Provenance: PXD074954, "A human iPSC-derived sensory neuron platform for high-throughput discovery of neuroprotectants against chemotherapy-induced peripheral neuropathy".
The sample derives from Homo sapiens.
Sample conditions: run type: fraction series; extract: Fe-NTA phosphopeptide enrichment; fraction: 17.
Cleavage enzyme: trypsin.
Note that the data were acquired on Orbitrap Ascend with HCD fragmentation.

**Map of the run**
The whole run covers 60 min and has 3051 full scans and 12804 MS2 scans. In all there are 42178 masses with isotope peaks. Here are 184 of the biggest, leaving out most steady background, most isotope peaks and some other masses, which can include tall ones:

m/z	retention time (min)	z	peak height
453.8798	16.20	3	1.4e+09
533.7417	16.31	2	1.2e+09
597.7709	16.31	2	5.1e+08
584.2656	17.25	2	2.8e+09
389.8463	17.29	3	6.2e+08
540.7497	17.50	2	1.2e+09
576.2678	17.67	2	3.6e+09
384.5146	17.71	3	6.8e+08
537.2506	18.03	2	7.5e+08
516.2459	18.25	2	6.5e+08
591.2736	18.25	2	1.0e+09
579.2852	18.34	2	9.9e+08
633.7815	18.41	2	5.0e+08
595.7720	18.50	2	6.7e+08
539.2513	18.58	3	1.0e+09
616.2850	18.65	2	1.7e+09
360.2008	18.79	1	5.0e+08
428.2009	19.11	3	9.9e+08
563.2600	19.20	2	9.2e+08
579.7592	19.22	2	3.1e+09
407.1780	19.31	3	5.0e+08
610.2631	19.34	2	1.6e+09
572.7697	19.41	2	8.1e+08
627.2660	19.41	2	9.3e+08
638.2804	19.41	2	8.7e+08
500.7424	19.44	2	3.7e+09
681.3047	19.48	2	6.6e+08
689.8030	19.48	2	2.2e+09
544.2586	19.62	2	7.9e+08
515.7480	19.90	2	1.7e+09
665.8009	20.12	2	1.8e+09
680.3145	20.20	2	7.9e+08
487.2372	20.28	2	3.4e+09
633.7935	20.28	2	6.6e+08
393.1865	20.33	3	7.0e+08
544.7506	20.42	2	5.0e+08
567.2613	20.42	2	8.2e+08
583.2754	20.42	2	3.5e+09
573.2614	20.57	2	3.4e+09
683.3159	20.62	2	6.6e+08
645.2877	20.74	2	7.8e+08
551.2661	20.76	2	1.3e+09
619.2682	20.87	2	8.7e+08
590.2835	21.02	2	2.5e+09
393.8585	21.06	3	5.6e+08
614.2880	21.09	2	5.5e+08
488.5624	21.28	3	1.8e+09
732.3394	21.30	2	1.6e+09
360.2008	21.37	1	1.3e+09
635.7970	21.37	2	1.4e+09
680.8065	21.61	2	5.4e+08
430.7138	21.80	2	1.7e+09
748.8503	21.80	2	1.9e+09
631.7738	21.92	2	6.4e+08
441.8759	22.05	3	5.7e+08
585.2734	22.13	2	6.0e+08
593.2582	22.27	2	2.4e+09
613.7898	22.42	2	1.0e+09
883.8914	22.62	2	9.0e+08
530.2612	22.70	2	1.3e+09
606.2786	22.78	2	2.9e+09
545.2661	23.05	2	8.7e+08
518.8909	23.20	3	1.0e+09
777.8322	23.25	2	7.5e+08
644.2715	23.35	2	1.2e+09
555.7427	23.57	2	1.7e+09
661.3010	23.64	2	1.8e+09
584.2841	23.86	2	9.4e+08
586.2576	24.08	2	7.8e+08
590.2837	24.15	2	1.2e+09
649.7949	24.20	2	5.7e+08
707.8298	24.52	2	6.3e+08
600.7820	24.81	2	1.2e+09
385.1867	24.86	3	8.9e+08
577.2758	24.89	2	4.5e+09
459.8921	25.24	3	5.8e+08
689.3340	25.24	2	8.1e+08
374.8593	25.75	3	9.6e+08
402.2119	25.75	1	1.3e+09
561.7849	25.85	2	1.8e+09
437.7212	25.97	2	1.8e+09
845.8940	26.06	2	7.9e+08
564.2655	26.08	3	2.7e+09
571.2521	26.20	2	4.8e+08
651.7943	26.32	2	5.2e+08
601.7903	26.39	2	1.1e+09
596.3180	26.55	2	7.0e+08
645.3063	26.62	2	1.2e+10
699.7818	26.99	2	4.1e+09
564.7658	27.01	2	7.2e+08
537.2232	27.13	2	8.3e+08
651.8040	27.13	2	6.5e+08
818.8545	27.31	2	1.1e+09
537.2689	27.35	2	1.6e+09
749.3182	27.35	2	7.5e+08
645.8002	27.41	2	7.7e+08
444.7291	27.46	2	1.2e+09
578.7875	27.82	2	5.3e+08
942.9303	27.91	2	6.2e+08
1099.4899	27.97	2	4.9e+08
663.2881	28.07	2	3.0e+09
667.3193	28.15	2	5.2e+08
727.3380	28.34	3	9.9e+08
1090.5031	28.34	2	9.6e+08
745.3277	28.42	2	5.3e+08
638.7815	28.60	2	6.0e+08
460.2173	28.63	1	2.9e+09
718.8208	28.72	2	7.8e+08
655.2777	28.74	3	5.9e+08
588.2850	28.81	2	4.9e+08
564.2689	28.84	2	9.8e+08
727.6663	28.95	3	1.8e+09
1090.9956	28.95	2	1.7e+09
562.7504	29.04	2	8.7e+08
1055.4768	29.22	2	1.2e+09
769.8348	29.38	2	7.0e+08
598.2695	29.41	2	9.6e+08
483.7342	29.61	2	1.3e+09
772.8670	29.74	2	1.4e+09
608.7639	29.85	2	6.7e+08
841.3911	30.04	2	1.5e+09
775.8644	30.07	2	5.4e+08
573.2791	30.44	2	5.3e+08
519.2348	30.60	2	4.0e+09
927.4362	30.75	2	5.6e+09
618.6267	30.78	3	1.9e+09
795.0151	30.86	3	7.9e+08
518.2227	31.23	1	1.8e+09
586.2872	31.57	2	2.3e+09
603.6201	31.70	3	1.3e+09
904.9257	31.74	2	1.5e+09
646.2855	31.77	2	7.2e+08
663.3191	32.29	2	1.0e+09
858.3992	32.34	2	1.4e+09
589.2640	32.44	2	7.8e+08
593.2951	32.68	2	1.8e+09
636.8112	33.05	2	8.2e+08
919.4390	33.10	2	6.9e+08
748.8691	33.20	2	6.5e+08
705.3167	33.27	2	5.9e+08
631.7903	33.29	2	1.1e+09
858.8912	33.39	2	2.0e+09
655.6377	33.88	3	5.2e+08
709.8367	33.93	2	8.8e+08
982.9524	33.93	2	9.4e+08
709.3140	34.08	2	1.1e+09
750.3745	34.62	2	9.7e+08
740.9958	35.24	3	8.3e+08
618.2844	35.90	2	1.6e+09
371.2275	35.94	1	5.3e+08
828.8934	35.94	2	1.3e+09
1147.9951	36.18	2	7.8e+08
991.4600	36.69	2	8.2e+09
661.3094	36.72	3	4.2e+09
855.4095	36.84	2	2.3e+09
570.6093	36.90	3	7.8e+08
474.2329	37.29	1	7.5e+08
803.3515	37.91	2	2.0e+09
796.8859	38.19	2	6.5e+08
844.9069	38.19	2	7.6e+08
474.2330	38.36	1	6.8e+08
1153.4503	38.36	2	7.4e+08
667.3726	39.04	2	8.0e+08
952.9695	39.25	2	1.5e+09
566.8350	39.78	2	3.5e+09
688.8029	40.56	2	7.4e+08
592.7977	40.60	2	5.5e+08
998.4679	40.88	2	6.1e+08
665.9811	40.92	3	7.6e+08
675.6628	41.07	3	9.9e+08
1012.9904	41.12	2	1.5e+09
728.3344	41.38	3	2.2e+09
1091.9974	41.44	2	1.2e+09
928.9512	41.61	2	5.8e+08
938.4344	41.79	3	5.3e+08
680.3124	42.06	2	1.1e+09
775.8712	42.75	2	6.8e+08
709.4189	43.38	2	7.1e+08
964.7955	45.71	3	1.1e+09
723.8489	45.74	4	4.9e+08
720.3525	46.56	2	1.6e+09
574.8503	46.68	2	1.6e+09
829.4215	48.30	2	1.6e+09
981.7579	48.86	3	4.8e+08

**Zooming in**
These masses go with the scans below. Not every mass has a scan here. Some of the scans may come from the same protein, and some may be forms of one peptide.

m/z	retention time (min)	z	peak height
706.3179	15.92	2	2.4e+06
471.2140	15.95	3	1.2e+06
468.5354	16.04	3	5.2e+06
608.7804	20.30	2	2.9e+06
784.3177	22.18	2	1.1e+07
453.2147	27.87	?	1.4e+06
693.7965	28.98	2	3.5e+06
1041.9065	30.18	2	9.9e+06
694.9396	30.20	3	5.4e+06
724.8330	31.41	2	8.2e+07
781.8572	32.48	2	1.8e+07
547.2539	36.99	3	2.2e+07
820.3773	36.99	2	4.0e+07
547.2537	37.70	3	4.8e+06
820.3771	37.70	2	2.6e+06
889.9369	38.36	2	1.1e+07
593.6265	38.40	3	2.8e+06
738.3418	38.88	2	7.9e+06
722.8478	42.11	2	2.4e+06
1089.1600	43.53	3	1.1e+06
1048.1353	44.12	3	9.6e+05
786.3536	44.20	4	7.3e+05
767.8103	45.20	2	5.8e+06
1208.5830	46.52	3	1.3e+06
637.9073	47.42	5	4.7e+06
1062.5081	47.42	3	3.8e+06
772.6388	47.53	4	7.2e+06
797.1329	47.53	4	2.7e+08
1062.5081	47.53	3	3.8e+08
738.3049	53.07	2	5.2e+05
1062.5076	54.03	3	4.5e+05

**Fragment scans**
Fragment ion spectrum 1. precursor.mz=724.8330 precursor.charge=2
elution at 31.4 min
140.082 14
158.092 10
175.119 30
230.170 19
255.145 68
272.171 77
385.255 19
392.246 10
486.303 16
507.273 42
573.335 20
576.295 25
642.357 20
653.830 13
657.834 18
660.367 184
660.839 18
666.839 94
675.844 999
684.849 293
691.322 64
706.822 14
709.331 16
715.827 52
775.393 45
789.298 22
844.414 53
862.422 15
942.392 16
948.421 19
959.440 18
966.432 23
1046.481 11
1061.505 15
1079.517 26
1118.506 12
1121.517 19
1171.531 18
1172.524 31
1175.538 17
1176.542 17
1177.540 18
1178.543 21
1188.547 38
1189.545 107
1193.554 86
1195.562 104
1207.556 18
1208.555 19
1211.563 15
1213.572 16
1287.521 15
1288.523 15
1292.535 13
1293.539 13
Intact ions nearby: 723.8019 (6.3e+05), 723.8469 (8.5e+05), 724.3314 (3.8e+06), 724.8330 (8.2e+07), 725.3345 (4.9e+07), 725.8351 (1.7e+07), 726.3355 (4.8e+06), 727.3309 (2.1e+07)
Peak annotations:
- y1 +R, 175.119
- y2 +P, 272.171
- y3 +L, 385.255
- y4 +T, 486.303
- y5 +S, 573.335
- y6 +S, 660.367
- y7 +D, 775.393
- y8 +S[Phospho], 942.392
- b1 +[TMTpro]-S, 392.246
- b2 +D, 507.273
- b4 +S[Phospho]D, 789.298
- y1-NH3, 158.092
- y2-NH3, 255.145
- y6-H2O, 642.357
- y8-H3PO4, 844.414
- y9-H3PO4, 959.440
- b3-H3PO4, 576.295
- b4-H3PO4, 691.322
- b7-H3PO4, 966.432
- b8-H3PO4, 1079.517
- prec-H3PO4²⁺, 675.844
- prec-H2O²⁺, 715.827
Best hit: [TMTpro]-SDS[Phospho]DSSTLPR
P(correct): 99%

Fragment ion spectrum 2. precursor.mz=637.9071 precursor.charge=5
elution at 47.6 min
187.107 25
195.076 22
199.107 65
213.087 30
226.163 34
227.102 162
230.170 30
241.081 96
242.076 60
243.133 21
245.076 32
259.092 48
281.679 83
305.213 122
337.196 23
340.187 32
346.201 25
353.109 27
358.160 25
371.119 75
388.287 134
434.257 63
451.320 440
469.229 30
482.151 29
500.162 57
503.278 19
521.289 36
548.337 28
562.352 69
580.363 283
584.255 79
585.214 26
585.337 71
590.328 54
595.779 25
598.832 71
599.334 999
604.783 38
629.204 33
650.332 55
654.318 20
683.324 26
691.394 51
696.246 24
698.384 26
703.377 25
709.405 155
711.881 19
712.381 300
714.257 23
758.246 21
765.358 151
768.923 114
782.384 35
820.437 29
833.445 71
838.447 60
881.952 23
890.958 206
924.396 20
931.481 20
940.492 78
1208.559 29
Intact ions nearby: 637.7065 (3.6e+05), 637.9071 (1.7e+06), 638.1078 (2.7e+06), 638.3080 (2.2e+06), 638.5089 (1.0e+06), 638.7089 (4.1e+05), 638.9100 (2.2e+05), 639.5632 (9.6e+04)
Peak annotations:
- y1 +K[TMTpro], 451.320
- y1²⁺, 226.163
- y2 +E, 580.363
- y3 +E, 709.405
- y4 +E, 838.447
- b1 +[TMTpro]-E, 434.257
- b2 +S, 521.289
- b3 +E, 650.332
- b4 +D, 765.358
- b5²⁺ +K[TMTpro], 599.334
- b7²⁺ +PE, 712.381
- b8²⁺ +I, 768.923
- b9²⁺ +E, 833.445
- b10²⁺ +D, 890.958
- b11²⁺ +V, 940.492
- y2-H2O, 562.352
- y2-H2O²⁺, 281.679
- y3-H2O, 691.394
- y3-H2O²⁺, 346.201
- y4-H2O, 820.437
- y8-H3PO4, 1208.559
- y8-H3PO4²⁺, 604.783
- y9-H3PO4²⁺, 654.318
- b2-H2O, 503.278
- b5-H2O²⁺, 590.328
- b7-H2O²⁺, 703.377
- b10-H2O²⁺, 881.952
- b11-H2O²⁺, 931.481
- int(PE-CO), 199.107
- int(PE), 227.102
- int(EE-H2O), 241.081
- int(EI), 243.133
- int(ED), 245.076
- int(EE), 259.092
- int(PEI), 340.187
- int(IED), 358.160
- int(PEIE), 469.229
- int(DK[TMTpro]), 548.337
- int(PEIED), 584.255
- int(PEIEDV), 683.324
- whole tag, 305.213
Best hit: [TMTpro]-ESEDK[TMTpro]PEIEDVGS[Phospho]DEEEEK[TMTpro]
P(correct): 99%

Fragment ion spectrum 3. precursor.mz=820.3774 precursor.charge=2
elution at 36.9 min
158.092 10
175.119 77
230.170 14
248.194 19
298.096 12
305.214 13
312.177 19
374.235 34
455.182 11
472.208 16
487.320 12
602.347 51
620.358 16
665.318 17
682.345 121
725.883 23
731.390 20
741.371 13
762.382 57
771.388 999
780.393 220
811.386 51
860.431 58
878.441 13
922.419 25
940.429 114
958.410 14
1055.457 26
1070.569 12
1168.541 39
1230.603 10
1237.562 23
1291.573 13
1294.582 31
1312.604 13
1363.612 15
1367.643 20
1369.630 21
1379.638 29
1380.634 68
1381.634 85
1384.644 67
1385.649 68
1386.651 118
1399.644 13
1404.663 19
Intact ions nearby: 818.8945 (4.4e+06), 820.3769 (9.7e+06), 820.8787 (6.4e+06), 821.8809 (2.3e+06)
Peak annotations:
- y1 +R, 175.119
- y2 +H, 312.177
- y5 +PIC[Carbamidomethyl], 682.345
- y6 +E, 811.386
- y7 +E, 940.429
- b1 +[TMTpro]-S[Phospho], 472.208
- b5, 958.410
- b6 +P, 1055.457
- b7 +I, 1168.541
- y1-NH3, 158.092
- y3-NH3, 455.182
- y5-NH3, 665.318
- y7-H2O, 922.419
- b2-H3PO4, 487.320
- b3-H3PO4, 602.347
- b4-H3PO4, 731.390
- b5-H3PO4, 860.431
- b7-H3PO4, 1070.569
- b8-H3PO4, 1230.603
- prec-H3PO4²⁺, 771.388
- int(C[Carbamidomethyl]H), 298.096
- whole tag, 305.214
Best hit: [TMTpro]-S[Phospho]LDEEPIC[Carbamidomethyl]HR
P(correct): 99%

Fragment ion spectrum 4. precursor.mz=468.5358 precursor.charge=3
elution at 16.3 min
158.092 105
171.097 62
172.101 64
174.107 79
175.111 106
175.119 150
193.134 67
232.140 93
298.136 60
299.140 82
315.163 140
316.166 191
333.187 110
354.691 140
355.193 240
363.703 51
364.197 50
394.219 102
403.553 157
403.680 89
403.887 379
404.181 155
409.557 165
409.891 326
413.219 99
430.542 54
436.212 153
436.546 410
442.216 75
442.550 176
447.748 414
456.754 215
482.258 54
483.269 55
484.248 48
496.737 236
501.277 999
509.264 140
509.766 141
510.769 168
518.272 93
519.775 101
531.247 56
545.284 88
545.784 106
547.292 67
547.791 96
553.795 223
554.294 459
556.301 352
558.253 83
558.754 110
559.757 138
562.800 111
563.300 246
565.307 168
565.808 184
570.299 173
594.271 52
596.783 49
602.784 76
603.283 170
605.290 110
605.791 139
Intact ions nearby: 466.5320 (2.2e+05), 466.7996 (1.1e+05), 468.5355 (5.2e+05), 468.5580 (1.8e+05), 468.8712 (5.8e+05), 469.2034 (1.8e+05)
Peak annotations: none made
Best hit: no confident match

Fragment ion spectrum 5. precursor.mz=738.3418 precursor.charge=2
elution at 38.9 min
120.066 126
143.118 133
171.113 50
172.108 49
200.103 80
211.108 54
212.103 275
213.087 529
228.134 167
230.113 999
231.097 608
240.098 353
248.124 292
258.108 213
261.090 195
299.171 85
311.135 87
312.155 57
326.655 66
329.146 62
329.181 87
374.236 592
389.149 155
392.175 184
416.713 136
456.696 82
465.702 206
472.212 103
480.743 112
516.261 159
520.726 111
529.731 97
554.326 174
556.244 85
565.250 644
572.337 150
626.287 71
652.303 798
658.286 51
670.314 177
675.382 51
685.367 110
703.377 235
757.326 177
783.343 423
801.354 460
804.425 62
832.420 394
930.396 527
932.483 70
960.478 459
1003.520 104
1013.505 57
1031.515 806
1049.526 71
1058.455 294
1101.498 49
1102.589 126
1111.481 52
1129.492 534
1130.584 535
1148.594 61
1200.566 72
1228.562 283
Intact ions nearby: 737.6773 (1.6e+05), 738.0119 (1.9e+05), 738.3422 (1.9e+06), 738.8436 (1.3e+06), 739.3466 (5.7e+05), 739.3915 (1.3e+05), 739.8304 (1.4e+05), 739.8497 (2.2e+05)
Peak annotations:
- y1 +T, 120.066
- y2 +Q, 248.124
- b1 +[TMTpro]-S[Phospho], 472.212
- b3 +PT, 670.314
- b4 +M, 801.354
- b5 +E, 930.396
- b6 +Q, 1058.455
- b7 +A, 1129.492
- b8 +V, 1228.562
- y2-H2O, 230.113
- y2-NH3, 231.097
- y3-H2O, 329.181
- b3-H3PO4, 572.337
- b3-H2O, 652.303
- b4-H3PO4, 703.377
- b4-H2O, 783.343
- b5-H3PO4, 832.420
- b6-H3PO4, 960.478
- b7-H3PO4, 1031.515
- b7-H2O, 1111.481
- b8-H3PO4, 1130.584
- a7, 1101.498
- a8, 1200.566
- int(AV-CO), 143.118
- int(AV), 171.113
- int(QA-CO), 172.108
- int(QA), 200.103
- int(VQ), 228.134
- int(EQ-H2O), 240.098
- int(EQ), 258.108
- int(ME), 261.090
- int(QAV), 299.171
- int(EQA-H2O), 311.135
- int(EQA), 329.146
- int(MEQ), 389.149
- int(PTMEQA), 658.286
Best hit: [TMTpro]-S[Phospho]PTMEQAVQT
P(correct): 99%

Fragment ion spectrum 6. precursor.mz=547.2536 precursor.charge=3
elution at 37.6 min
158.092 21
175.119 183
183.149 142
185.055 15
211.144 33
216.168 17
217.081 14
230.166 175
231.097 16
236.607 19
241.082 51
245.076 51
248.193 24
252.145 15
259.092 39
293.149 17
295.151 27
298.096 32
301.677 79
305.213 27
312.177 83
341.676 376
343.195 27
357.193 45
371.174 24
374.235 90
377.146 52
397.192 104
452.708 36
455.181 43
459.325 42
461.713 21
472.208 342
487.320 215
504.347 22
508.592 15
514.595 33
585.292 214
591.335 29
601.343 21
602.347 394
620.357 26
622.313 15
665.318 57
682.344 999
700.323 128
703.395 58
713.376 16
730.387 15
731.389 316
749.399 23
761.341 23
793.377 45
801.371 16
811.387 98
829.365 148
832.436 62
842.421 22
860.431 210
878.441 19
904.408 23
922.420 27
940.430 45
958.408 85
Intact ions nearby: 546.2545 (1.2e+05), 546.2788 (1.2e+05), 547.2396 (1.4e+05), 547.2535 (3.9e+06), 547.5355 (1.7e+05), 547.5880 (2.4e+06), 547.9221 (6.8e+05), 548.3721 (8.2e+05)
Same neutral mass as scan 3, in a different charge state. Shared peaks include scan 3's b1, b5, y1, y2, y5, y6 and y7.
Peak annotations:
- y1 +R, 175.119
- y2 +H, 312.177
- y3²⁺ +C[Carbamidomethyl], 236.607
- y4²⁺ +I, 293.149
- y5 +P, 682.344
- y5²⁺, 341.676
- y6 +E, 811.387
- y7 +E, 940.430
- b1 +[TMTpro]-S[Phospho], 472.208
- b2 +L, 585.292
- b3 +D, 700.323
- b4 +E, 829.365
- b5 +E, 958.408
- y1-NH3, 158.092
- y2-NH3, 295.151
- y3-NH3, 455.181
- y5-NH3, 665.318
- y6-H2O, 793.377
- y6-H2O²⁺, 397.192
- y7-H2O, 922.420
- y7-H2O²⁺, 461.713
- b2-H3PO4, 487.320
- b3-H3PO4, 602.347
- b4-H3PO4, 731.389
- b5-H3PO4, 860.431
- a4, 801.371
- prec-H3PO4³⁺, 514.595
- int(PI-CO), 183.149
- int(PI), 211.144
- int(DE-CO), 217.081
- int(EE-CO), 231.097
- int(EE-H2O), 241.082
- int(DE), 245.076
- int(EE), 259.092
- int(C[Carbamidomethyl]H), 298.096
- int(PIC[Carbamidomethyl]), 371.174
- whole tag, 305.213
Best hit: [TMTpro]-S[Phospho]LDEEPIC[Carbamidomethyl]HR
P(correct): 99%

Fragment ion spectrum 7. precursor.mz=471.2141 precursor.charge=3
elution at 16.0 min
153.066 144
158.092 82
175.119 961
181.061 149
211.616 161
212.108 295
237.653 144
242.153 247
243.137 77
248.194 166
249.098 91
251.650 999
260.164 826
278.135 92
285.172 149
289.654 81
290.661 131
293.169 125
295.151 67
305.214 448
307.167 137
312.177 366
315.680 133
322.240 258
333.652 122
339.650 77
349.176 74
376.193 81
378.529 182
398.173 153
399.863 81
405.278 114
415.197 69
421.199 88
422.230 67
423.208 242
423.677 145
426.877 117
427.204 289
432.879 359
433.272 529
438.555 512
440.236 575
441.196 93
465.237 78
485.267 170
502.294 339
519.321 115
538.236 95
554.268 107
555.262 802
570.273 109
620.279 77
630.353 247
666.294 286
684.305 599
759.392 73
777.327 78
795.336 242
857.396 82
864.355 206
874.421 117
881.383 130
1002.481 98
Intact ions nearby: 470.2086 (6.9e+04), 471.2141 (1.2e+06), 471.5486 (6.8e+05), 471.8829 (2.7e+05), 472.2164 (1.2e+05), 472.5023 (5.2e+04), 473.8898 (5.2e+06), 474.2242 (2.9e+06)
Peak annotations:
- y1 +R, 175.119
- y2 +H, 312.177
- y3 +Q, 440.236
- y4 +D, 555.262
- y4²⁺, 278.135
- y5 +E, 684.305
- b1 +[TMTpro]-Q, 433.272
- y1-NH3, 158.092
- y2-NH3, 295.151
- y3-NH3, 423.208
- y3-NH3²⁺, 212.108
- y4-NH3, 538.236
- y5-H2O, 666.294
- y5-H2O²⁺, 333.652
- y6-NH3, 795.336
- y6-NH3²⁺, 398.173
- y7-H3PO4, 881.383
- y7-H3PO4²⁺, 441.196
- b2-H3PO4, 502.294
- b3-H3PO4, 630.353
- b4-H3PO4, 759.392
- b5-H3PO4, 874.421
- b6-H3PO4, 1002.481
- b7-H3PO4²⁺, 570.273
- a1, 405.278
- prec-H3PO4³⁺, 438.555
- whole tag, 305.214
Best hit: [TMTpro]-QS[Phospho]QEDQHR
P(correct): 99%

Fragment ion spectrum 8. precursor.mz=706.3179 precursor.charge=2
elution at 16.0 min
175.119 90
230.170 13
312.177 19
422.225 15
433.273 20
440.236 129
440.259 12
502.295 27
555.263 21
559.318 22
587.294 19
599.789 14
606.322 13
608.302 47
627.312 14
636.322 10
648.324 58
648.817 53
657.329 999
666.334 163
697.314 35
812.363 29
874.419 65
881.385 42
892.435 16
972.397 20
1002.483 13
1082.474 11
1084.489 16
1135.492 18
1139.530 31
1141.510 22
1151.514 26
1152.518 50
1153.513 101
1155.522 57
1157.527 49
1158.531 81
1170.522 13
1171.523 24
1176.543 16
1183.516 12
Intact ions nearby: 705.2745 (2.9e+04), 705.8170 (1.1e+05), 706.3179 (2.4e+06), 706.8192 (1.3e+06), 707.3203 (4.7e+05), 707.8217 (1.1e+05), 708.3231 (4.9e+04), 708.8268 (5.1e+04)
Same neutral mass as scan 7, in a different charge state and at about the same time. Shared peaks include that scan's b1, y1, y2, y3 and y4.
Peak annotations:
- y1 +R, 175.119
- y2 +H, 312.177
- y3 +Q, 440.236
- y4 +D, 555.263
- y6 +QE, 812.363
- b1 +[TMTpro]-Q, 433.273
- b5, 972.397
- y3-H2O, 422.225
- y7-H3PO4, 881.385
- b2-H3PO4, 502.295
- b5-H3PO4, 874.419
- b6-H3PO4, 1002.483
- b7-H3PO4, 1139.530
- prec-H3PO4²⁺, 657.329
- prec-H2O²⁺, 697.314
Best hit: [TMTpro]-QS[Phospho]QEDQHR
P(correct): 99%

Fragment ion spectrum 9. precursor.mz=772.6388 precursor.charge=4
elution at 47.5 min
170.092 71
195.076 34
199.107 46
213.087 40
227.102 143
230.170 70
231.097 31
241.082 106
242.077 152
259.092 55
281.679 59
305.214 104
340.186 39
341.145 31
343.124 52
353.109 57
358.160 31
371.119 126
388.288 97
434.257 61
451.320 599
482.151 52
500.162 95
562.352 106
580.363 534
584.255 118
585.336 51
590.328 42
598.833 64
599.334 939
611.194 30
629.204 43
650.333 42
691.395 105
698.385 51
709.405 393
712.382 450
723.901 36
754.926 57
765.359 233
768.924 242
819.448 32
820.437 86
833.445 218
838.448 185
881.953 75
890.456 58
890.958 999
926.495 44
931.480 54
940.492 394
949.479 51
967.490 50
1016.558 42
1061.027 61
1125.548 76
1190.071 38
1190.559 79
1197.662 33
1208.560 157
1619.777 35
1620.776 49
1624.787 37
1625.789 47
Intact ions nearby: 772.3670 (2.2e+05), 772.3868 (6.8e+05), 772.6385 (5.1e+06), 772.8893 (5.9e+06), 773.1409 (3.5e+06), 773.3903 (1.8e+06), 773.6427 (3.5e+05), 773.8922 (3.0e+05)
Compared with scan 2, this peptide measures about 97.97 Da lighter. Shared peaks include that scan's b8²⁺, b9²⁺, b10²⁺, b11²⁺, y1, y2, y3 and y4.
Peak annotations:
- y1 +K[TMTpro], 451.320
- y2 +E, 580.363
- y3 +E, 709.405
- y4 +E, 838.448
- y5 +E, 967.490
- y8 +GS[Dehydrated]D, 1208.560
- b1 +[TMTpro]-E, 434.257
- b3 +SE, 650.333
- b4 +D, 765.359
- b5 +K[TMTpro], 1197.662
- b5²⁺, 599.334
- b7²⁺ +PE, 712.382
- b8²⁺ +I, 768.924
- b9²⁺ +E, 833.445
- b10²⁺ +D, 890.958
- b11²⁺ +V, 940.492
- b14²⁺ +GS[Dehydrated]D, 1061.027
- b15²⁺ +E, 1125.548
- b16²⁺ +E, 1190.071
- y2-H2O, 562.352
- y2-H2O²⁺, 281.679
- y3-H2O, 691.395
- y4-H2O, 820.437
- y5-H2O, 949.479
- y8-H2O, 1190.559
- b5-H2O²⁺, 590.328
- b10-H2O²⁺, 881.953
- b11-H2O²⁺, 931.480
- int(PE-CO), 199.107
- int(PE), 227.102
- int(EE-CO), 231.097
- int(EE-H2O), 241.082
- int(GS[Dehydrated]D), 242.077
- int(EE), 259.092
- int(PEI), 340.186
- int(DVGS[Dehydrated]), 341.145
- int(IED), 358.160
- int(GS[Dehydrated]DE), 371.119
- int(PEIED), 584.255
- whole tag, 305.214
Best hit: [TMTpro]-ESEDK[TMTpro]PEIEDVGS[Dehydrated]DEEEEK[TMTpro]
P(correct): 80%
Other candidates: [TMTpro]-ESEDK[TMTpro]PEIEDVGSD[Dehydrated]EEEEK[TMTpro] [5%]
Localization is not certain.

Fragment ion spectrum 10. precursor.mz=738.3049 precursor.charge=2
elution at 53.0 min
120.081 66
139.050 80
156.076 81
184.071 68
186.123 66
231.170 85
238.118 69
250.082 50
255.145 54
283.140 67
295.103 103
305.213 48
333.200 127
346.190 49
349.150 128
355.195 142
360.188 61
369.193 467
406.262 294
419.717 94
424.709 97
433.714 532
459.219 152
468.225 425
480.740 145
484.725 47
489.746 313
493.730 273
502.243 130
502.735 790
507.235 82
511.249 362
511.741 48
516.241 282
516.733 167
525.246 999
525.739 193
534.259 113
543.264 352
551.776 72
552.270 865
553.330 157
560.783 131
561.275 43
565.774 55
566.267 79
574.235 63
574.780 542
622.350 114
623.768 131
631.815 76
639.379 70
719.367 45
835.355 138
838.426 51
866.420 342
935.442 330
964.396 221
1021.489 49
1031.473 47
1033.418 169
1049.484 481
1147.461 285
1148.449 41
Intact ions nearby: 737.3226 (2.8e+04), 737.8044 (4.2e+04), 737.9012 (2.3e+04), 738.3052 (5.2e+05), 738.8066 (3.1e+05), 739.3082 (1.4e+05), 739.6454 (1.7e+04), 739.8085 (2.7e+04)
Peak annotations:
- y2 +VL, 231.170
- b1 +[TMTpro]-T, 406.262
- b2 +F, 553.330
- b4 +S[Phospho]D, 835.355
- b5 +E, 964.396
- b3-H3PO4, 622.350
- b5-H3PO4, 866.420
- b6-H3PO4, 1033.418
- b7-H3PO4, 1147.461
- immonium F, 120.081
- whole tag, 305.213
Best hit: [TMTpro]-TFS[Phospho]DES[Phospho]NVL
P(correct): 99%

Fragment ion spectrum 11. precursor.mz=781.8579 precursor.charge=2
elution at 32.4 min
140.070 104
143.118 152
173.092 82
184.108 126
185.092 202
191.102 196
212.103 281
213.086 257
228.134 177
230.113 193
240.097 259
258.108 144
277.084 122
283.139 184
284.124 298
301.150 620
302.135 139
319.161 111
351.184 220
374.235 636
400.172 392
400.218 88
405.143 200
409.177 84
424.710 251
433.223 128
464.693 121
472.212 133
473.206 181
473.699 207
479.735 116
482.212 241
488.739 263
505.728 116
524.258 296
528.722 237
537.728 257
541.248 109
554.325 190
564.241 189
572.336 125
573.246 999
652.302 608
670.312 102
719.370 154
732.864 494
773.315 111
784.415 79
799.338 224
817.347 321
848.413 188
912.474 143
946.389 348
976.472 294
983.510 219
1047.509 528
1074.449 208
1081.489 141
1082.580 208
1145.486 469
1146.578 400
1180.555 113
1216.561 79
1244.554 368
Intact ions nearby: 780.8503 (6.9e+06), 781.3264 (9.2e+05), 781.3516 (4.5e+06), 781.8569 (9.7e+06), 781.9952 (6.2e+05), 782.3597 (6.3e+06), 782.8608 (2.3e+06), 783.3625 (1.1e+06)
Against scan 5, the neutral mass is about 87.03 Da heavier. The peaks in common include that scan's b1 and b3. Shifted by that mass: scan 5's b6 to 1145.486 (b7 here).
Peak annotations:
- y2 +TA, 191.102
- y3 +Q, 319.161
- b1 +[TMTpro]-S[Phospho], 472.212
- b3 +PT, 670.312
- b4 +M[Oxidation], 817.347
- b5 +E, 946.389
- b6 +Q, 1074.449
- b7 +A, 1145.486
- b8 +V, 1244.554
- y2-H2O, 173.092
- y3-H2O, 301.150
- y3-NH3, 302.135
- y4-H2O, 400.218
- b3-H3PO4, 572.336
- b3-H2O, 652.302
- b4-H3PO4, 719.370
- b4-H2O, 799.338
- b5-H3PO4, 848.413
- b6-H3PO4, 976.472
- b7-H3PO4, 1047.509
- b7-CH4SO, 1081.489
- b8-H3PO4, 1146.578
- b8-CH4SO, 1180.555
- a8, 1216.561
- prec-H3PO4²⁺, 732.864
- int(QT-H2O), 212.103
- int(VQ), 228.134
- int(QT), 230.113
- int(EQ-H2O), 240.097
- int(EQ), 258.108
- int(M[Oxidation]E), 277.084
- int(M[Oxidation]EQ), 405.143
Best hit: [TMTpro]-S[Phospho]PTM[Oxidation]EQAVQTA
P(correct): 99%

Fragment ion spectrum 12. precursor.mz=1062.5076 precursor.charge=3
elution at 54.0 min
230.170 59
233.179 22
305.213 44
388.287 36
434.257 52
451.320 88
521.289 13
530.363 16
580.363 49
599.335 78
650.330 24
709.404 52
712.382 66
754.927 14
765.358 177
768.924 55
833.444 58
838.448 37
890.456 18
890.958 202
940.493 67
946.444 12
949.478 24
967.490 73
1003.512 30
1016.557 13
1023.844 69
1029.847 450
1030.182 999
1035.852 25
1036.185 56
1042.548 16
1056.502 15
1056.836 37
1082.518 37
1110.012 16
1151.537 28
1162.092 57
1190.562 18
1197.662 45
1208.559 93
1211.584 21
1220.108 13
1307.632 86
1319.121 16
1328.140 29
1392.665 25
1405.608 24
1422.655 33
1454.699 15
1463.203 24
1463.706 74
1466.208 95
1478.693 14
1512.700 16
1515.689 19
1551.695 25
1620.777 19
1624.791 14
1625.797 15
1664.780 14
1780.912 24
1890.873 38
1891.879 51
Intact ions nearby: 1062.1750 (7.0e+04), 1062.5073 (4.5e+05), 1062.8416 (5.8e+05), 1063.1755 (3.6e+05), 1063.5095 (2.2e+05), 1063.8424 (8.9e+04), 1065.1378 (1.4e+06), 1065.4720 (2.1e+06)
The same neutral mass as scan 2, at another charge, but 6 min later. Recurring here: that scan's b8²⁺, b9²⁺, b10²⁺, b11²⁺, y1, y2, y3 and y4.
Peak annotations:
- y1 +K[TMTpro], 451.320
- y2 +E, 580.363
- y3 +E, 709.404
- y4 +E, 838.448
- y5 +E, 967.490
- y6 +D, 1082.518
- y9 +VGS[Phospho], 1405.608
- b1 +[TMTpro]-E, 434.257
- b2 +S, 521.289
- b3 +E, 650.330
- b4 +D, 765.358
- b5 +K[TMTpro], 1197.662
- b5²⁺, 599.335
- b7²⁺ +PE, 712.382
- b8²⁺ +I, 768.924
- b9²⁺ +E, 833.444
- b10 +D, 1780.912
- b10²⁺, 890.958
- b11²⁺ +V, 940.493
- b14²⁺ +GS[Phospho]D, 1110.012
- y5-H2O, 949.478
- y7-H3PO4, 1151.537
- y8-H3PO4, 1208.559
- y9-H3PO4, 1307.632
- y10-H3PO4, 1422.655
- y11-H3PO4, 1551.695
- y12-H3PO4, 1664.780
- y14-H3PO4, 1890.873
- y15-H3PO4²⁺, 1162.092
- b13-H3PO4²⁺, 1003.512
- b18-H3PO4²⁺, 1319.121
- prec-H3PO4³⁺, 1029.847
- prec-H2O³⁺, 1056.502
- prec-NH3³⁺, 1056.836
- int(K[TMTpro]P), 530.363
- whole tag, 305.213
- prec-H3PO4³⁺ M+1, 1030.182
- y14-H3PO4 M+1, 1891.879
Best hit: [TMTpro]-ESEDK[TMTpro]PEIEDVGS[Phospho]DEEEEK[TMTpro]
P(correct): 99%

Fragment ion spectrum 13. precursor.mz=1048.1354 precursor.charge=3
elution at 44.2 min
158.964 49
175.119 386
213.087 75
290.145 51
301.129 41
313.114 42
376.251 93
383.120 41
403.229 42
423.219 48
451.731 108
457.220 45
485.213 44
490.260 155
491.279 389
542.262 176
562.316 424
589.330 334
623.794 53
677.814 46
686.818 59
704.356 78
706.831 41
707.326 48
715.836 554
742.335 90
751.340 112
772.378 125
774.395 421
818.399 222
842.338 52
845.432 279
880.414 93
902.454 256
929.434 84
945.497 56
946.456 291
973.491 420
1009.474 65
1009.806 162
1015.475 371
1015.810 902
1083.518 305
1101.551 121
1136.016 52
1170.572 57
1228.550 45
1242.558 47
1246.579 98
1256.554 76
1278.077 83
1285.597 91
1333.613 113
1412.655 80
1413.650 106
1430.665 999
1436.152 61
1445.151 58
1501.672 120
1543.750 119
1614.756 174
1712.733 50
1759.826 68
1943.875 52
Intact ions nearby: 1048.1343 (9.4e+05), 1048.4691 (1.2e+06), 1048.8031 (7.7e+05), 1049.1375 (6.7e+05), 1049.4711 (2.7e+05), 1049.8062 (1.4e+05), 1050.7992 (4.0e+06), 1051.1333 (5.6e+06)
Peak annotations:
- y1 +R, 175.119
- y2 +D, 290.145
- y3 +L, 403.229
- y4 +S, 490.260
- y5 +V, 589.330
- y6 +D, 704.356
- y7 +N, 818.399
- y8 +Q, 946.456
- y9 +H, 1083.518
- y9²⁺, 542.262
- y10 +Y, 1246.579
- y10²⁺, 623.794
- y11 +S, 1333.613
- y12 +P, 1430.665
- y12²⁺, 715.836
- y13 +L, 1543.750
- y13²⁺, 772.378
- y15 +SE, 1759.826
- y15²⁺, 880.414
- b1 +[TMTpro]-A, 376.251
- b2 +D, 491.279
- b3 +A, 562.316
- b5 +PD, 774.395
- b6 +A, 845.432
- b7 +G, 902.454
- b8 +A, 973.491
- b9 +Q, 1101.551
- b14, 1712.733
- y8-NH3, 929.434
- y12-H2O, 1412.655
- y12-NH3, 1413.650
- y12-H2O²⁺, 706.831
- y12-NH3²⁺, 707.326
- y17-H3PO4, 1943.875
- y21-H3PO4²⁺, 1136.016
- b10-H3PO4, 1170.572
- b11-H3PO4, 1285.597
- b13-H3PO4, 1501.672
- b14-H3PO4, 1614.756
- b22-H3PO4²⁺, 1278.077
- a8, 945.497
- prec-H3PO4³⁺, 1015.475
- int(PD), 213.087
- int(YH), 301.129
- int(PSYH), 485.213
- prec-H3PO4³⁺ M+1, 1015.810
Best hit: [TMTpro]-ADAPDAGAQS[Phospho]DSELPSYHQNDVSLDR
P(correct): 95%

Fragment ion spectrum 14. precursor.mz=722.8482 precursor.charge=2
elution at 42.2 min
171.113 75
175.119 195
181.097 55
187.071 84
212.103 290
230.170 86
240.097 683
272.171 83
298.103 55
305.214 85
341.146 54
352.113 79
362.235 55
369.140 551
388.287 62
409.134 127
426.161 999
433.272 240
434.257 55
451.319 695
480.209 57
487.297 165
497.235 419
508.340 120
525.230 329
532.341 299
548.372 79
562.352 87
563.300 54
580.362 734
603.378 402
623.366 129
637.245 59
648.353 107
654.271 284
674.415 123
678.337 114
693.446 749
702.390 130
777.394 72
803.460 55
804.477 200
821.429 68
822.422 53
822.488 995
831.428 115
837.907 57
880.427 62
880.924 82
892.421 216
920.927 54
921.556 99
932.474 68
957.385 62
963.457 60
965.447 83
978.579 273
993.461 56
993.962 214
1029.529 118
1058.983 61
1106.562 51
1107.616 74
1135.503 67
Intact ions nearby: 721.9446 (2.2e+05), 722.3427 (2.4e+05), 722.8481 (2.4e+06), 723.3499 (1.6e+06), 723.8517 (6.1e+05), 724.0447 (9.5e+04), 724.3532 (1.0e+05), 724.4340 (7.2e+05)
Peak annotations:
- y1 +K[TMTpro], 451.319
- y2 +E, 580.362
- y3 +L, 693.446
- y4 +E, 822.488
- y5 +V, 921.556
- y6 +G, 978.579
- y7 +E, 1107.616
- y2-H2O, 562.352
- y4-H2O, 804.477
- b2-H3PO4, 240.097
- b3-H3PO4, 369.140
- b4-H3PO4, 426.161
- b5-H3PO4, 525.230
- b6-H3PO4, 654.271
- int(EG), 187.071
- whole tag, 305.214
Best hit: [Acetyl]-S[Phospho]QEGVELEK[TMTpro]
P(correct): 99%

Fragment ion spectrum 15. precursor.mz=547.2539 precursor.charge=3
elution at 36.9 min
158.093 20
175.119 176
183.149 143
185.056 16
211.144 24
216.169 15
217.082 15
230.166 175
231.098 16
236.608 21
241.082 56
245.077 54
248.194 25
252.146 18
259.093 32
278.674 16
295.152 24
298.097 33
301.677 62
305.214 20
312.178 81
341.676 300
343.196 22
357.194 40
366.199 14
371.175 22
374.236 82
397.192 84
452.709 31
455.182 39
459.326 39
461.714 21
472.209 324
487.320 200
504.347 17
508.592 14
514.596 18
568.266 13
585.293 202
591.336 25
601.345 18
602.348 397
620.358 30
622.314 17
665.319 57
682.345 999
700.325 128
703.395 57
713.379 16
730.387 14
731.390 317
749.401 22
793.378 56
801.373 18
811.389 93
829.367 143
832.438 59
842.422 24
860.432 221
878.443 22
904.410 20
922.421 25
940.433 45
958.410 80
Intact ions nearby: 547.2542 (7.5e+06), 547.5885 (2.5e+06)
Same neutral mass as scan 3, in a different charge state and at about the same time. The peaks in common include scan 3's b1, b5, y1, y2, y5, y6 and y7.
Peak annotations:
- y1 +R, 175.119
- y2 +H, 312.178
- y3²⁺ +C[Carbamidomethyl], 236.608
- y5 +PI, 682.345
- y5²⁺, 341.676
- y6 +E, 811.389
- y7 +E, 940.433
- b1 +[TMTpro]-S[Phospho], 472.209
- b2 +L, 585.293
- b3 +D, 700.325
- b4 +E, 829.367
- b5 +E, 958.410
- y1-NH3, 158.093
- y2-NH3, 295.152
- y3-NH3, 455.182
- y4-NH3, 568.266
- y5-NH3, 665.319
- y6-H2O, 793.378
- y6-H2O²⁺, 397.192
- y7-H2O, 922.421
- y7-H2O²⁺, 461.714
- b2-H3PO4, 487.320
- b3-H3PO4, 602.348
- b4-H3PO4, 731.390
- b5-H3PO4, 860.432
- a4, 801.373
- prec-H3PO4³⁺, 514.596
- int(PI-CO), 183.149
- int(PI), 211.144
- int(DE-CO), 217.082
- int(EE-CO), 231.098
- int(EE-H2O), 241.082
- int(DE), 245.077
- int(EE), 259.093
- int(C[Carbamidomethyl]H), 298.097
- int(PIC[Carbamidomethyl]), 371.175
- whole tag, 305.214
Best hit: [TMTpro]-S[Phospho]LDEEPIC[Carbamidomethyl]HR
P(correct): 99%

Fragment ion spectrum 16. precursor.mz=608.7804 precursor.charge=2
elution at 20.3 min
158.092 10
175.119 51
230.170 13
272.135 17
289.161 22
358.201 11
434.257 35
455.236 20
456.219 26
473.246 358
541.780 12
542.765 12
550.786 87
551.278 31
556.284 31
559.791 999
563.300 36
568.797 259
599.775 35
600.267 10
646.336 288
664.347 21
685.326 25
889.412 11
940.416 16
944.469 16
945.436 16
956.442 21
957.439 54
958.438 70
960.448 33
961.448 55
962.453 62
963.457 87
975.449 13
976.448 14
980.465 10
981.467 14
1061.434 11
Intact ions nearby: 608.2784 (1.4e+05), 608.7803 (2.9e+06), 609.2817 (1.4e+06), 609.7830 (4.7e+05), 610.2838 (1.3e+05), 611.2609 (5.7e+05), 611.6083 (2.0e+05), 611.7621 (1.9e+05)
Peak annotations:
- y1 +R, 175.119
- y2 +N, 289.161
- y4 +PS, 473.246
- b1 +[TMTpro]-E, 434.257
- b2 +E, 563.300
- y1-NH3, 158.092
- y2-NH3, 272.135
- y4-H2O, 455.236
- y4-NH3, 456.219
- y5-H3PO4, 556.284
- y6-H3PO4, 685.326
- b3-H3PO4, 646.336
- b6-H3PO4, 944.469
- prec-H3PO4²⁺, 559.791
- prec-H2O²⁺, 599.775
- prec-NH3²⁺, 600.267
Best hit: [TMTpro]-EET[Phospho]PSNR
P(correct): 98%

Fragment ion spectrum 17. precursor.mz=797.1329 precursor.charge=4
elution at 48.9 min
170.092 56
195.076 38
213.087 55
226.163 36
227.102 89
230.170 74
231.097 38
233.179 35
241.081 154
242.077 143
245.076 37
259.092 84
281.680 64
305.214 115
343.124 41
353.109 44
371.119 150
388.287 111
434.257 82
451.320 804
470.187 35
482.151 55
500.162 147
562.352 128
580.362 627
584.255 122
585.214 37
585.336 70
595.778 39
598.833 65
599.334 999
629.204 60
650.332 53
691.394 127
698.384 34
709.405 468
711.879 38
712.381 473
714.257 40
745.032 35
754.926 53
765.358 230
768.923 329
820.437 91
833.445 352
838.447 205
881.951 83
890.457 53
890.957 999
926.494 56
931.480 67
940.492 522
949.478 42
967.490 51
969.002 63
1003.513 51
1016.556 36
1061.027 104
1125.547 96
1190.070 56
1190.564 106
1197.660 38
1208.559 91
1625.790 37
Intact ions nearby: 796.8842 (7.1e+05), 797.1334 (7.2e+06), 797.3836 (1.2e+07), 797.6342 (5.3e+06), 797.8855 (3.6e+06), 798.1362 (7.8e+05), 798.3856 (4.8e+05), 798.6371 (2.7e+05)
The same neutral mass as scan 12, at another charge, but 5 min earlier. Recurring here: scan 12's b9²⁺, b10²⁺, b11²⁺, y1, y2, y3, y4 and y5.
Peak annotations:
- y1 +K[TMTpro], 451.320
- y1²⁺, 226.163
- y2 +E, 580.362
- y3 +E, 709.405
- y4 +E, 838.447
- y5 +E, 967.490
- b1 +[TMTpro]-E, 434.257
- b3 +SE, 650.332
- b4 +D, 765.358
- b5 +K[TMTpro], 1197.660
- b5²⁺, 599.334
- b7²⁺ +PE, 712.381
- b8²⁺ +I, 768.923
- b9²⁺ +E, 833.445
- b10²⁺ +D, 890.957
- b11²⁺ +V, 940.492
- b12²⁺ +G, 969.002
- y2-H2O, 562.352
- y2-H2O²⁺, 281.680
- y3-H2O, 691.394
- y4-H2O, 820.437
- y5-H2O, 949.478
- y8-H3PO4, 1208.559
- b10-H2O²⁺, 881.951
- b11-H2O²⁺, 931.480
- b13-H3PO4²⁺, 1003.513
- b14-H3PO4²⁺, 1061.027
- b15-H3PO4²⁺, 1125.547
- b16-H3PO4²⁺, 1190.070
- int(PE), 227.102
- int(EE-CO), 231.097
- int(EE-H2O), 241.081
- int(ED), 245.076
- int(EE), 259.092
- int(PEIED), 584.255
- whole tag, 305.214
- b16-H3PO4²⁺ M+1, 1190.564
Best hit: [TMTpro]-ESEDK[TMTpro]PEIEDVGS[Phospho]DEEEEK[TMTpro]
P(correct): 99%

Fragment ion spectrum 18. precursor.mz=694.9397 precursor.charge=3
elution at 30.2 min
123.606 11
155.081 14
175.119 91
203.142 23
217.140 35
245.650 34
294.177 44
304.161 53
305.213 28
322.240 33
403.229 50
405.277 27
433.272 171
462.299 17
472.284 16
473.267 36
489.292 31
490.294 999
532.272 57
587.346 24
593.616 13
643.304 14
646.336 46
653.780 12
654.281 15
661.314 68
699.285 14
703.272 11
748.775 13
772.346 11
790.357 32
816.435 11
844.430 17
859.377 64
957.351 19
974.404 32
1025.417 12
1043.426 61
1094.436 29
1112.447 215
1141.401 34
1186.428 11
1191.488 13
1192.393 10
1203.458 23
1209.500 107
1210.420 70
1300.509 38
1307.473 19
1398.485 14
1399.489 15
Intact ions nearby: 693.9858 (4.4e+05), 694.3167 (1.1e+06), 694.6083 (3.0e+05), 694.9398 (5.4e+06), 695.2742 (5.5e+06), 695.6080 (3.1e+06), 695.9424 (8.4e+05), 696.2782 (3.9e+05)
Peak annotations:
- y1 +R, 175.119
- y2 +E, 304.161
- y3 +V, 403.229
- y4 +E, 532.272
- y5 +E, 661.314
- y6 +E, 790.357
- y7 +S[Phospho], 957.351
- b1 +[TMTpro]-Q, 433.272
- b2 +G, 490.294
- b3 +P, 587.346
- b5 +PC[Carbamidomethyl], 844.430
- y5-H2O, 643.304
- y6-H2O, 772.346
- y7-H3PO4, 859.377
- y8-H3PO4, 974.404
- y9-H3PO4, 1141.401
- y11-H3PO4, 1398.485
- b2-H2O, 472.284
- b2-NH3, 473.267
- a1, 405.277
- a2, 462.299
- a5, 816.435
- int(GP), 155.081
- whole tag, 305.213
- y11-H3PO4 M+1, 1399.489
Best hit: [TMTpro]-QGPPC[Carbamidomethyl]S[Phospho]DS[Phospho]EEEVER
P(correct): 99%

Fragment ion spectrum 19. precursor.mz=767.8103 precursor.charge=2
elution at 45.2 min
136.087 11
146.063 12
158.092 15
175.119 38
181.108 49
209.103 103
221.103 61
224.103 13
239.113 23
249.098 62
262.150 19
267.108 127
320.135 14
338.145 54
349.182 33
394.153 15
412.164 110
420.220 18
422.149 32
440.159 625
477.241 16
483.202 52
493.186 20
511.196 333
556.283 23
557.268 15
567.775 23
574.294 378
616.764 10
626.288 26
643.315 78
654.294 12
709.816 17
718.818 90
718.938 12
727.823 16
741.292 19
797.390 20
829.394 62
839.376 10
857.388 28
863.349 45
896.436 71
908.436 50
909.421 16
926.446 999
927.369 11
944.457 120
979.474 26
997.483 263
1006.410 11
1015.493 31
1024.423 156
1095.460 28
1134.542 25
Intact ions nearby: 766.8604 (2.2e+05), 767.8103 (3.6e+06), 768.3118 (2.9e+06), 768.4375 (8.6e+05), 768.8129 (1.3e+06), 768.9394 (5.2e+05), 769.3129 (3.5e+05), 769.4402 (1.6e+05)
Peak annotations:
- y1 +R, 175.119
- y2 +S, 262.150
- y3 +S, 349.182
- y4 +A, 420.220
- y5 +G, 477.241
- y6 +P, 574.294
- y7 +S[Phospho], 741.292
- y8 +W, 927.369
- y9 +P, 1024.423
- y10 +A, 1095.460
- y11²⁺ +H, 616.764
- b3 +[Acetyl]-MEH, 440.159
- b4 +A, 511.196
- y1-NH3, 158.092
- y6-H2O, 556.283
- y6-NH3, 557.268
- y7-H3PO4, 643.315
- y8-H3PO4, 829.394
- y9-H3PO4, 926.446
- y9-H2O, 1006.410
- y10-H3PO4, 997.483
- y11-H3PO4, 1134.542
- y11-H3PO4²⁺, 567.775
- b3-H2O, 422.149
- b4-H2O, 493.186
- b7-H3PO4, 863.349
- a1, 146.063
- a3, 412.164
- a4, 483.202
- prec-H3PO4²⁺, 718.818
- int(HA-CO), 181.108
- int(HA), 209.103
- int(EH-CO), 239.113
- int(EH-H2O), 249.098
- int(EH), 267.108
- int(EHA-H2O), 320.135
- int(EHA), 338.145
Best hit: [Acetyl]-MEHAPWS[Phospho]PGASSR
P(correct): 99%

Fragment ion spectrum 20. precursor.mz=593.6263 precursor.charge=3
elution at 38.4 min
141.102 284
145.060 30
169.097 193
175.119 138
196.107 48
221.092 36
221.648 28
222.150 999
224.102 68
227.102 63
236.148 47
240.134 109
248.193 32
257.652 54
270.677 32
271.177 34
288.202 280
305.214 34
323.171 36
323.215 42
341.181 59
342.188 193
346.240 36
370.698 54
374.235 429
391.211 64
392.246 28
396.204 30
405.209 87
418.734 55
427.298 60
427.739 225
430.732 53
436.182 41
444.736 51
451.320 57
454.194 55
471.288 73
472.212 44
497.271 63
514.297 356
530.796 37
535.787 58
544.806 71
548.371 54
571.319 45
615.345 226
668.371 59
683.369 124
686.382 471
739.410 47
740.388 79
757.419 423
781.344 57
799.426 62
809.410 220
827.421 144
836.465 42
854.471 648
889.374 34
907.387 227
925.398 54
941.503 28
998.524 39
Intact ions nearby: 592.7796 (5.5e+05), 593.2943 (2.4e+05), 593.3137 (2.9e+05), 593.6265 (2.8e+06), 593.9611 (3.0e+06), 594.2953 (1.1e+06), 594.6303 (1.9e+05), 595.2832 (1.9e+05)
Peak annotations:
- y1 +R, 175.119
- y2 +I, 288.202
- y4 +PE, 514.297
- y4²⁺, 257.652
- y5 +T, 615.345
- y6 +A, 686.382
- y7 +A, 757.419
- y8 +P, 854.471
- y8²⁺, 427.739
- y9 +S, 941.503
- y10 +G, 998.524
- b1 +[TMTpro]-S[Phospho], 472.212
- b4 +PPD, 781.344
- b6 +GS, 925.398
- y2-NH3, 271.177
- y4-NH3, 497.271
- y6-H2O, 668.371
- y7-H2O, 739.410
- y7-NH3²⁺, 370.698
- y8-H2O, 836.465
- y8-H2O²⁺, 418.734
- b2-H3PO4, 471.288
- b4-H3PO4, 683.369
- b5-H3PO4, 740.388
- b6-H3PO4, 827.421
- b6-H2O, 907.387
- int(PA-CO), 141.102
- int(GS), 145.060
- int(PA), 169.097
- int(PE), 227.102
- int(PAA), 240.134
- int(PAAT), 341.181
- int(PPDGS), 454.194
- whole tag, 305.214
Best hit: [TMTpro]-S[Phospho]PPDGSPAATPEIR
P(correct): 99%

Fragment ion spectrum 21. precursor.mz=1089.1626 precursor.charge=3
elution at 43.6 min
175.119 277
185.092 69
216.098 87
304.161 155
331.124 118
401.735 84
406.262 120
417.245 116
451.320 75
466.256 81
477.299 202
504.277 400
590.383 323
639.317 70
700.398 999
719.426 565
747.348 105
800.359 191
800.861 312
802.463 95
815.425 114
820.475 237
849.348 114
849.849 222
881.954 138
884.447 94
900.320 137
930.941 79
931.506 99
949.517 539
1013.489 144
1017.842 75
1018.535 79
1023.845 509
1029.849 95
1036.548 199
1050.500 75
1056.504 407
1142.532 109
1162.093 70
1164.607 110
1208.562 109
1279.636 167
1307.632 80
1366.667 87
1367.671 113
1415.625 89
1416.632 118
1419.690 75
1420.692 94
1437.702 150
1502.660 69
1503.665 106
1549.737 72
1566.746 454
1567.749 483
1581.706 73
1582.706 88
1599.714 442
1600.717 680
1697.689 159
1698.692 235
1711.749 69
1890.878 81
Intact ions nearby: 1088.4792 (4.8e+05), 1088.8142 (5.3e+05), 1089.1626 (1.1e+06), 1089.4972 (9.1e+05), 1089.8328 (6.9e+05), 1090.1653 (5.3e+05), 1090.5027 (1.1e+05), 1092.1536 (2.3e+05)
Relative to scan 17, this peptide measures about 79.96 Da heavier. Recurring here: that scan's y1. Moved by the same mass, divided by the ion's charge: that scan's b5²⁺ to 639.317, b10²⁺ to 930.941.
Peak annotations:
- y1 +K[TMTpro], 451.320
- y18²⁺, 1416.632
- b5²⁺, 639.317
- b10²⁺, 930.941
- y8-H3PO4, 1208.562
- y9-H3PO4, 1307.632
- y14-H3PO4, 1890.878
- y15-H3PO4²⁺, 1162.093
- b4-H3PO4, 747.348
- b10-H3PO4²⁺, 881.954
- a1, 406.262
- prec-H3PO4³⁺, 1056.504
Best hit: [TMTpro]-ES[Phospho]EDK[TMTpro]PEIEDVGS[Phospho]DEEEEK[TMTpro]
P(correct): 90%

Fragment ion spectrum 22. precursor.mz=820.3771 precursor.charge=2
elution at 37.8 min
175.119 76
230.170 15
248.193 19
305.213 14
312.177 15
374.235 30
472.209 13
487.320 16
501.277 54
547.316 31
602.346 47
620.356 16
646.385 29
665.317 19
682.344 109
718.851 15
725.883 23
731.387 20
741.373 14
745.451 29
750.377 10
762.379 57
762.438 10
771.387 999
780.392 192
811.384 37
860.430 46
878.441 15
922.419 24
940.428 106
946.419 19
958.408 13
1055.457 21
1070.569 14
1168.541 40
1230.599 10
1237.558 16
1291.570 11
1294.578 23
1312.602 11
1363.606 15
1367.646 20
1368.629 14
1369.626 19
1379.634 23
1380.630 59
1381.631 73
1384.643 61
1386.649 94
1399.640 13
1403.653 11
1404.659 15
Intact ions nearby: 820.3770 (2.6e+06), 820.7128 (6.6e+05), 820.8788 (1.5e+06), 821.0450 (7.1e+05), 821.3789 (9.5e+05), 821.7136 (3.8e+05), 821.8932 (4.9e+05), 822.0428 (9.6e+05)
Same neutral mass as scan 15, in a different charge state. The peaks in common include that scan's b1, b5, y1, y2, y5, y6 and y7.
Peak annotations:
- y1 +R, 175.119
- y2 +H, 312.177
- y5 +PIC[Carbamidomethyl], 682.344
- y6 +E, 811.384
- y7 +E, 940.428
- b1 +[TMTpro]-S[Phospho], 472.209
- b5, 958.408
- b6 +P, 1055.457
- b7 +I, 1168.541
- y5-NH3, 665.317
- y7-H2O, 922.419
- b2-H3PO4, 487.320
- b3-H3PO4, 602.346
- b4-H3PO4, 731.387
- b5-H3PO4, 860.430
- b7-H3PO4, 1070.569
- b8-H3PO4, 1230.599
- b9-H3PO4, 1367.646
- prec-H3PO4²⁺, 771.387
- whole tag, 305.213
Best hit: [TMTpro]-S[Phospho]LDEEPIC[Carbamidomethyl]HR
P(correct): 99%

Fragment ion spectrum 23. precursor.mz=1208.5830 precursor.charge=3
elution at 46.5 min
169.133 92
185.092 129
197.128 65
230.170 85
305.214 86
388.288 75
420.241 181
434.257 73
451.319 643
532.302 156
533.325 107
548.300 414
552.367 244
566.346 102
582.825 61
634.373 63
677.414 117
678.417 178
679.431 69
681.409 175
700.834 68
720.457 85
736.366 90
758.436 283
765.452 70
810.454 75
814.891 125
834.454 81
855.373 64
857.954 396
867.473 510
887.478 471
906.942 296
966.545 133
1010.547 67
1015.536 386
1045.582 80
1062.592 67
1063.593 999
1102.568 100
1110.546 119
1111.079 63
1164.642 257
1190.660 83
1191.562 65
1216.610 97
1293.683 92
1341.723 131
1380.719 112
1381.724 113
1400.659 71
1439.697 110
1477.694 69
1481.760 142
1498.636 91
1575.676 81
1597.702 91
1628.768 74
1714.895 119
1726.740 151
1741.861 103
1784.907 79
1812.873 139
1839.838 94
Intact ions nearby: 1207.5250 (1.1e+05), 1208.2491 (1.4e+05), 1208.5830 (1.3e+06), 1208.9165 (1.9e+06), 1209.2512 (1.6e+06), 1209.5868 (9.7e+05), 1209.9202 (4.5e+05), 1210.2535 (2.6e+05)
Peak annotations:
- y1 +K[TMTpro], 451.319
- y2 +T, 552.367
- y3 +E, 681.409
- y4 +E, 810.454
- y5 +G, 867.473
- y6 +V, 966.545
- y7 +P, 1063.593
- y7²⁺, 532.302
- y8 +T, 1164.642
- y8²⁺, 582.825
- y9 +E, 1293.683
- y10 +S, 1380.719
- y11 +T, 1481.760
- y14 +TTT, 1784.907
- b1 +[TMTpro]-D, 420.241
- b2 +Q, 548.300
- b4 +PL, 758.436
- b5 +E, 887.478
- b6 +Q, 1015.536
- b7 +S, 1102.568
- b8 +N, 1216.610
- b10 +S[Phospho]D, 1498.636
- b11 +V, 1597.702
- b12 +E, 1726.740
- b13 +I, 1839.838
- y7-H2O, 1045.582
- b10-H3PO4, 1400.659
- b12-H3PO4, 1628.768
- b13-H3PO4, 1741.861
- int(PV-CO), 169.133
- int(PV), 197.128
- whole tag, 305.214
- y10 M+1, 1381.724
Best hit: [TMTpro]-DQPLEQSNS[Phospho]DVEITTTTSETPVGEETK[TMTpro]
P(correct): 99%

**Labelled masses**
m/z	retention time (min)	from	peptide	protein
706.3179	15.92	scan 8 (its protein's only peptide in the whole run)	[TMTpro]-QS[Phospho]QEDQHR	NGDN (rests on one peptide)
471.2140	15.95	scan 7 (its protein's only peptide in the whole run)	[TMTpro]-QS[Phospho]QEDQHR	NGDN (rests on one peptide)
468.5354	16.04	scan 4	unassigned	-
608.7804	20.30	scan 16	[TMTpro]-EET[Phospho]PSNR	GBF1
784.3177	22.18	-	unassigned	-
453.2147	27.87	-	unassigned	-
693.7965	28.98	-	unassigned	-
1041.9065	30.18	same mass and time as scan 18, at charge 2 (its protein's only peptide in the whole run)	[TMTpro]-QGPPC[Carbamidomethyl]S[Phospho]DS[Phospho]EEEVER	RRP8 (rests on one peptide)
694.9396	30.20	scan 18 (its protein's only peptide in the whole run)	[TMTpro]-QGPPC[Carbamidomethyl]S[Phospho]DS[Phospho]EEEVER	RRP8 (rests on one peptide)
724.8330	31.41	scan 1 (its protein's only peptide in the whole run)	[TMTpro]-SDS[Phospho]DSSTLPR	WWC3 (rests on one peptide)
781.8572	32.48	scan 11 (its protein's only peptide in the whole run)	[TMTpro]-S[Phospho]PTM[Oxidation]EQAVQTA	LSM14A (rests on one peptide)
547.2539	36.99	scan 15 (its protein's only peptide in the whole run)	[TMTpro]-S[Phospho]LDEEPIC[Carbamidomethyl]HR	PPP1R12B (rests on one peptide)
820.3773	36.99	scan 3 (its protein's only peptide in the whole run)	[TMTpro]-S[Phospho]LDEEPIC[Carbamidomethyl]HR	PPP1R12B (rests on one peptide)
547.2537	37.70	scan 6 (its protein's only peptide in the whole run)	[TMTpro]-S[Phospho]LDEEPIC[Carbamidomethyl]HR	PPP1R12B (rests on one peptide)
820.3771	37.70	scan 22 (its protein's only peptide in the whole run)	[TMTpro]-S[Phospho]LDEEPIC[Carbamidomethyl]HR	PPP1R12B (rests on one peptide)
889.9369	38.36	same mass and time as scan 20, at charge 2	[TMTpro]-S[Phospho]PPDGSPAATPEIR	BIN1
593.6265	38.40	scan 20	[TMTpro]-S[Phospho]PPDGSPAATPEIR	BIN1
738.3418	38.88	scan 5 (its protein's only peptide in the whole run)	[TMTpro]-S[Phospho]PTMEQAVQT	LSM14A (rests on one peptide)
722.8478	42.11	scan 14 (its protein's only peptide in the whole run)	[Acetyl]-S[Phospho]QEGVELEK[TMTpro]	SHFL (rests on one peptide)
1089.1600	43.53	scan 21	[TMTpro]-ES[Phospho]EDK[TMTpro]PEIEDVGS[Phospho]DEEEEK[TMTpro]	HSP90AA1
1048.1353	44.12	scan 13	[TMTpro]-ADAPDAGAQS[Phospho]DSELPSYHQNDVSLDR	GBF1
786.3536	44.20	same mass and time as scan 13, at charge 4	[TMTpro]-ADAPDAGAQS[Phospho]DSELPSYHQNDVSLDR	GBF1
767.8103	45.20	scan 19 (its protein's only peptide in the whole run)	[Acetyl]-MEHAPWS[Phospho]PGASSR	MLST8 (rests on one peptide)
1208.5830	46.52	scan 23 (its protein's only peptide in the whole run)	[TMTpro]-DQPLEQSNS[Phospho]DVEITTTTSETPVGEETK[TMTpro]	SETD5 (rests on one peptide)
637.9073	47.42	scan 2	[TMTpro]-ESEDK[TMTpro]PEIEDVGS[Phospho]DEEEEK[TMTpro]	HSP90AA1
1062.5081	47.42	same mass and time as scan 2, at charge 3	[TMTpro]-ESEDK[TMTpro]PEIEDVGS[Phospho]DEEEEK[TMTpro]	HSP90AA1
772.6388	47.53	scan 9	[TMTpro]-ESEDK[TMTpro]PEIEDVGS[Dehydrated]DEEEEK[TMTpro] (site uncertain)	HSP90AA1
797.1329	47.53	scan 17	[TMTpro]-ESEDK[TMTpro]PEIEDVGS[Phospho]DEEEEK[TMTpro]	HSP90AA1
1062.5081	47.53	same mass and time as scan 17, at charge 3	[TMTpro]-ESEDK[TMTpro]PEIEDVGS[Phospho]DEEEEK[TMTpro]	HSP90AA1
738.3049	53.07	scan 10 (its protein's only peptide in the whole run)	[TMTpro]-TFS[Phospho]DES[Phospho]NVL	ATP11C (rests on one peptide)
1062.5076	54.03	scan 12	[TMTpro]-ESEDK[TMTpro]PEIEDVGS[Phospho]DEEEEK[TMTpro]	HSP90AA1

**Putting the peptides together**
- Scans 5 and 11: 2 peptides of Protein LSM14 homolog A (LSM14A, Q8ND56). These scans cover residues 192-202 of its 463 residues.
- Scans 13 and 16: 2 peptides of Golgi-specific brefeldin A-resistance guanine nucleotide exchange factor 1 (GBF1, Q92538). These scans cover residues 1066-1072 and 1290-1315 of its 1860 residues.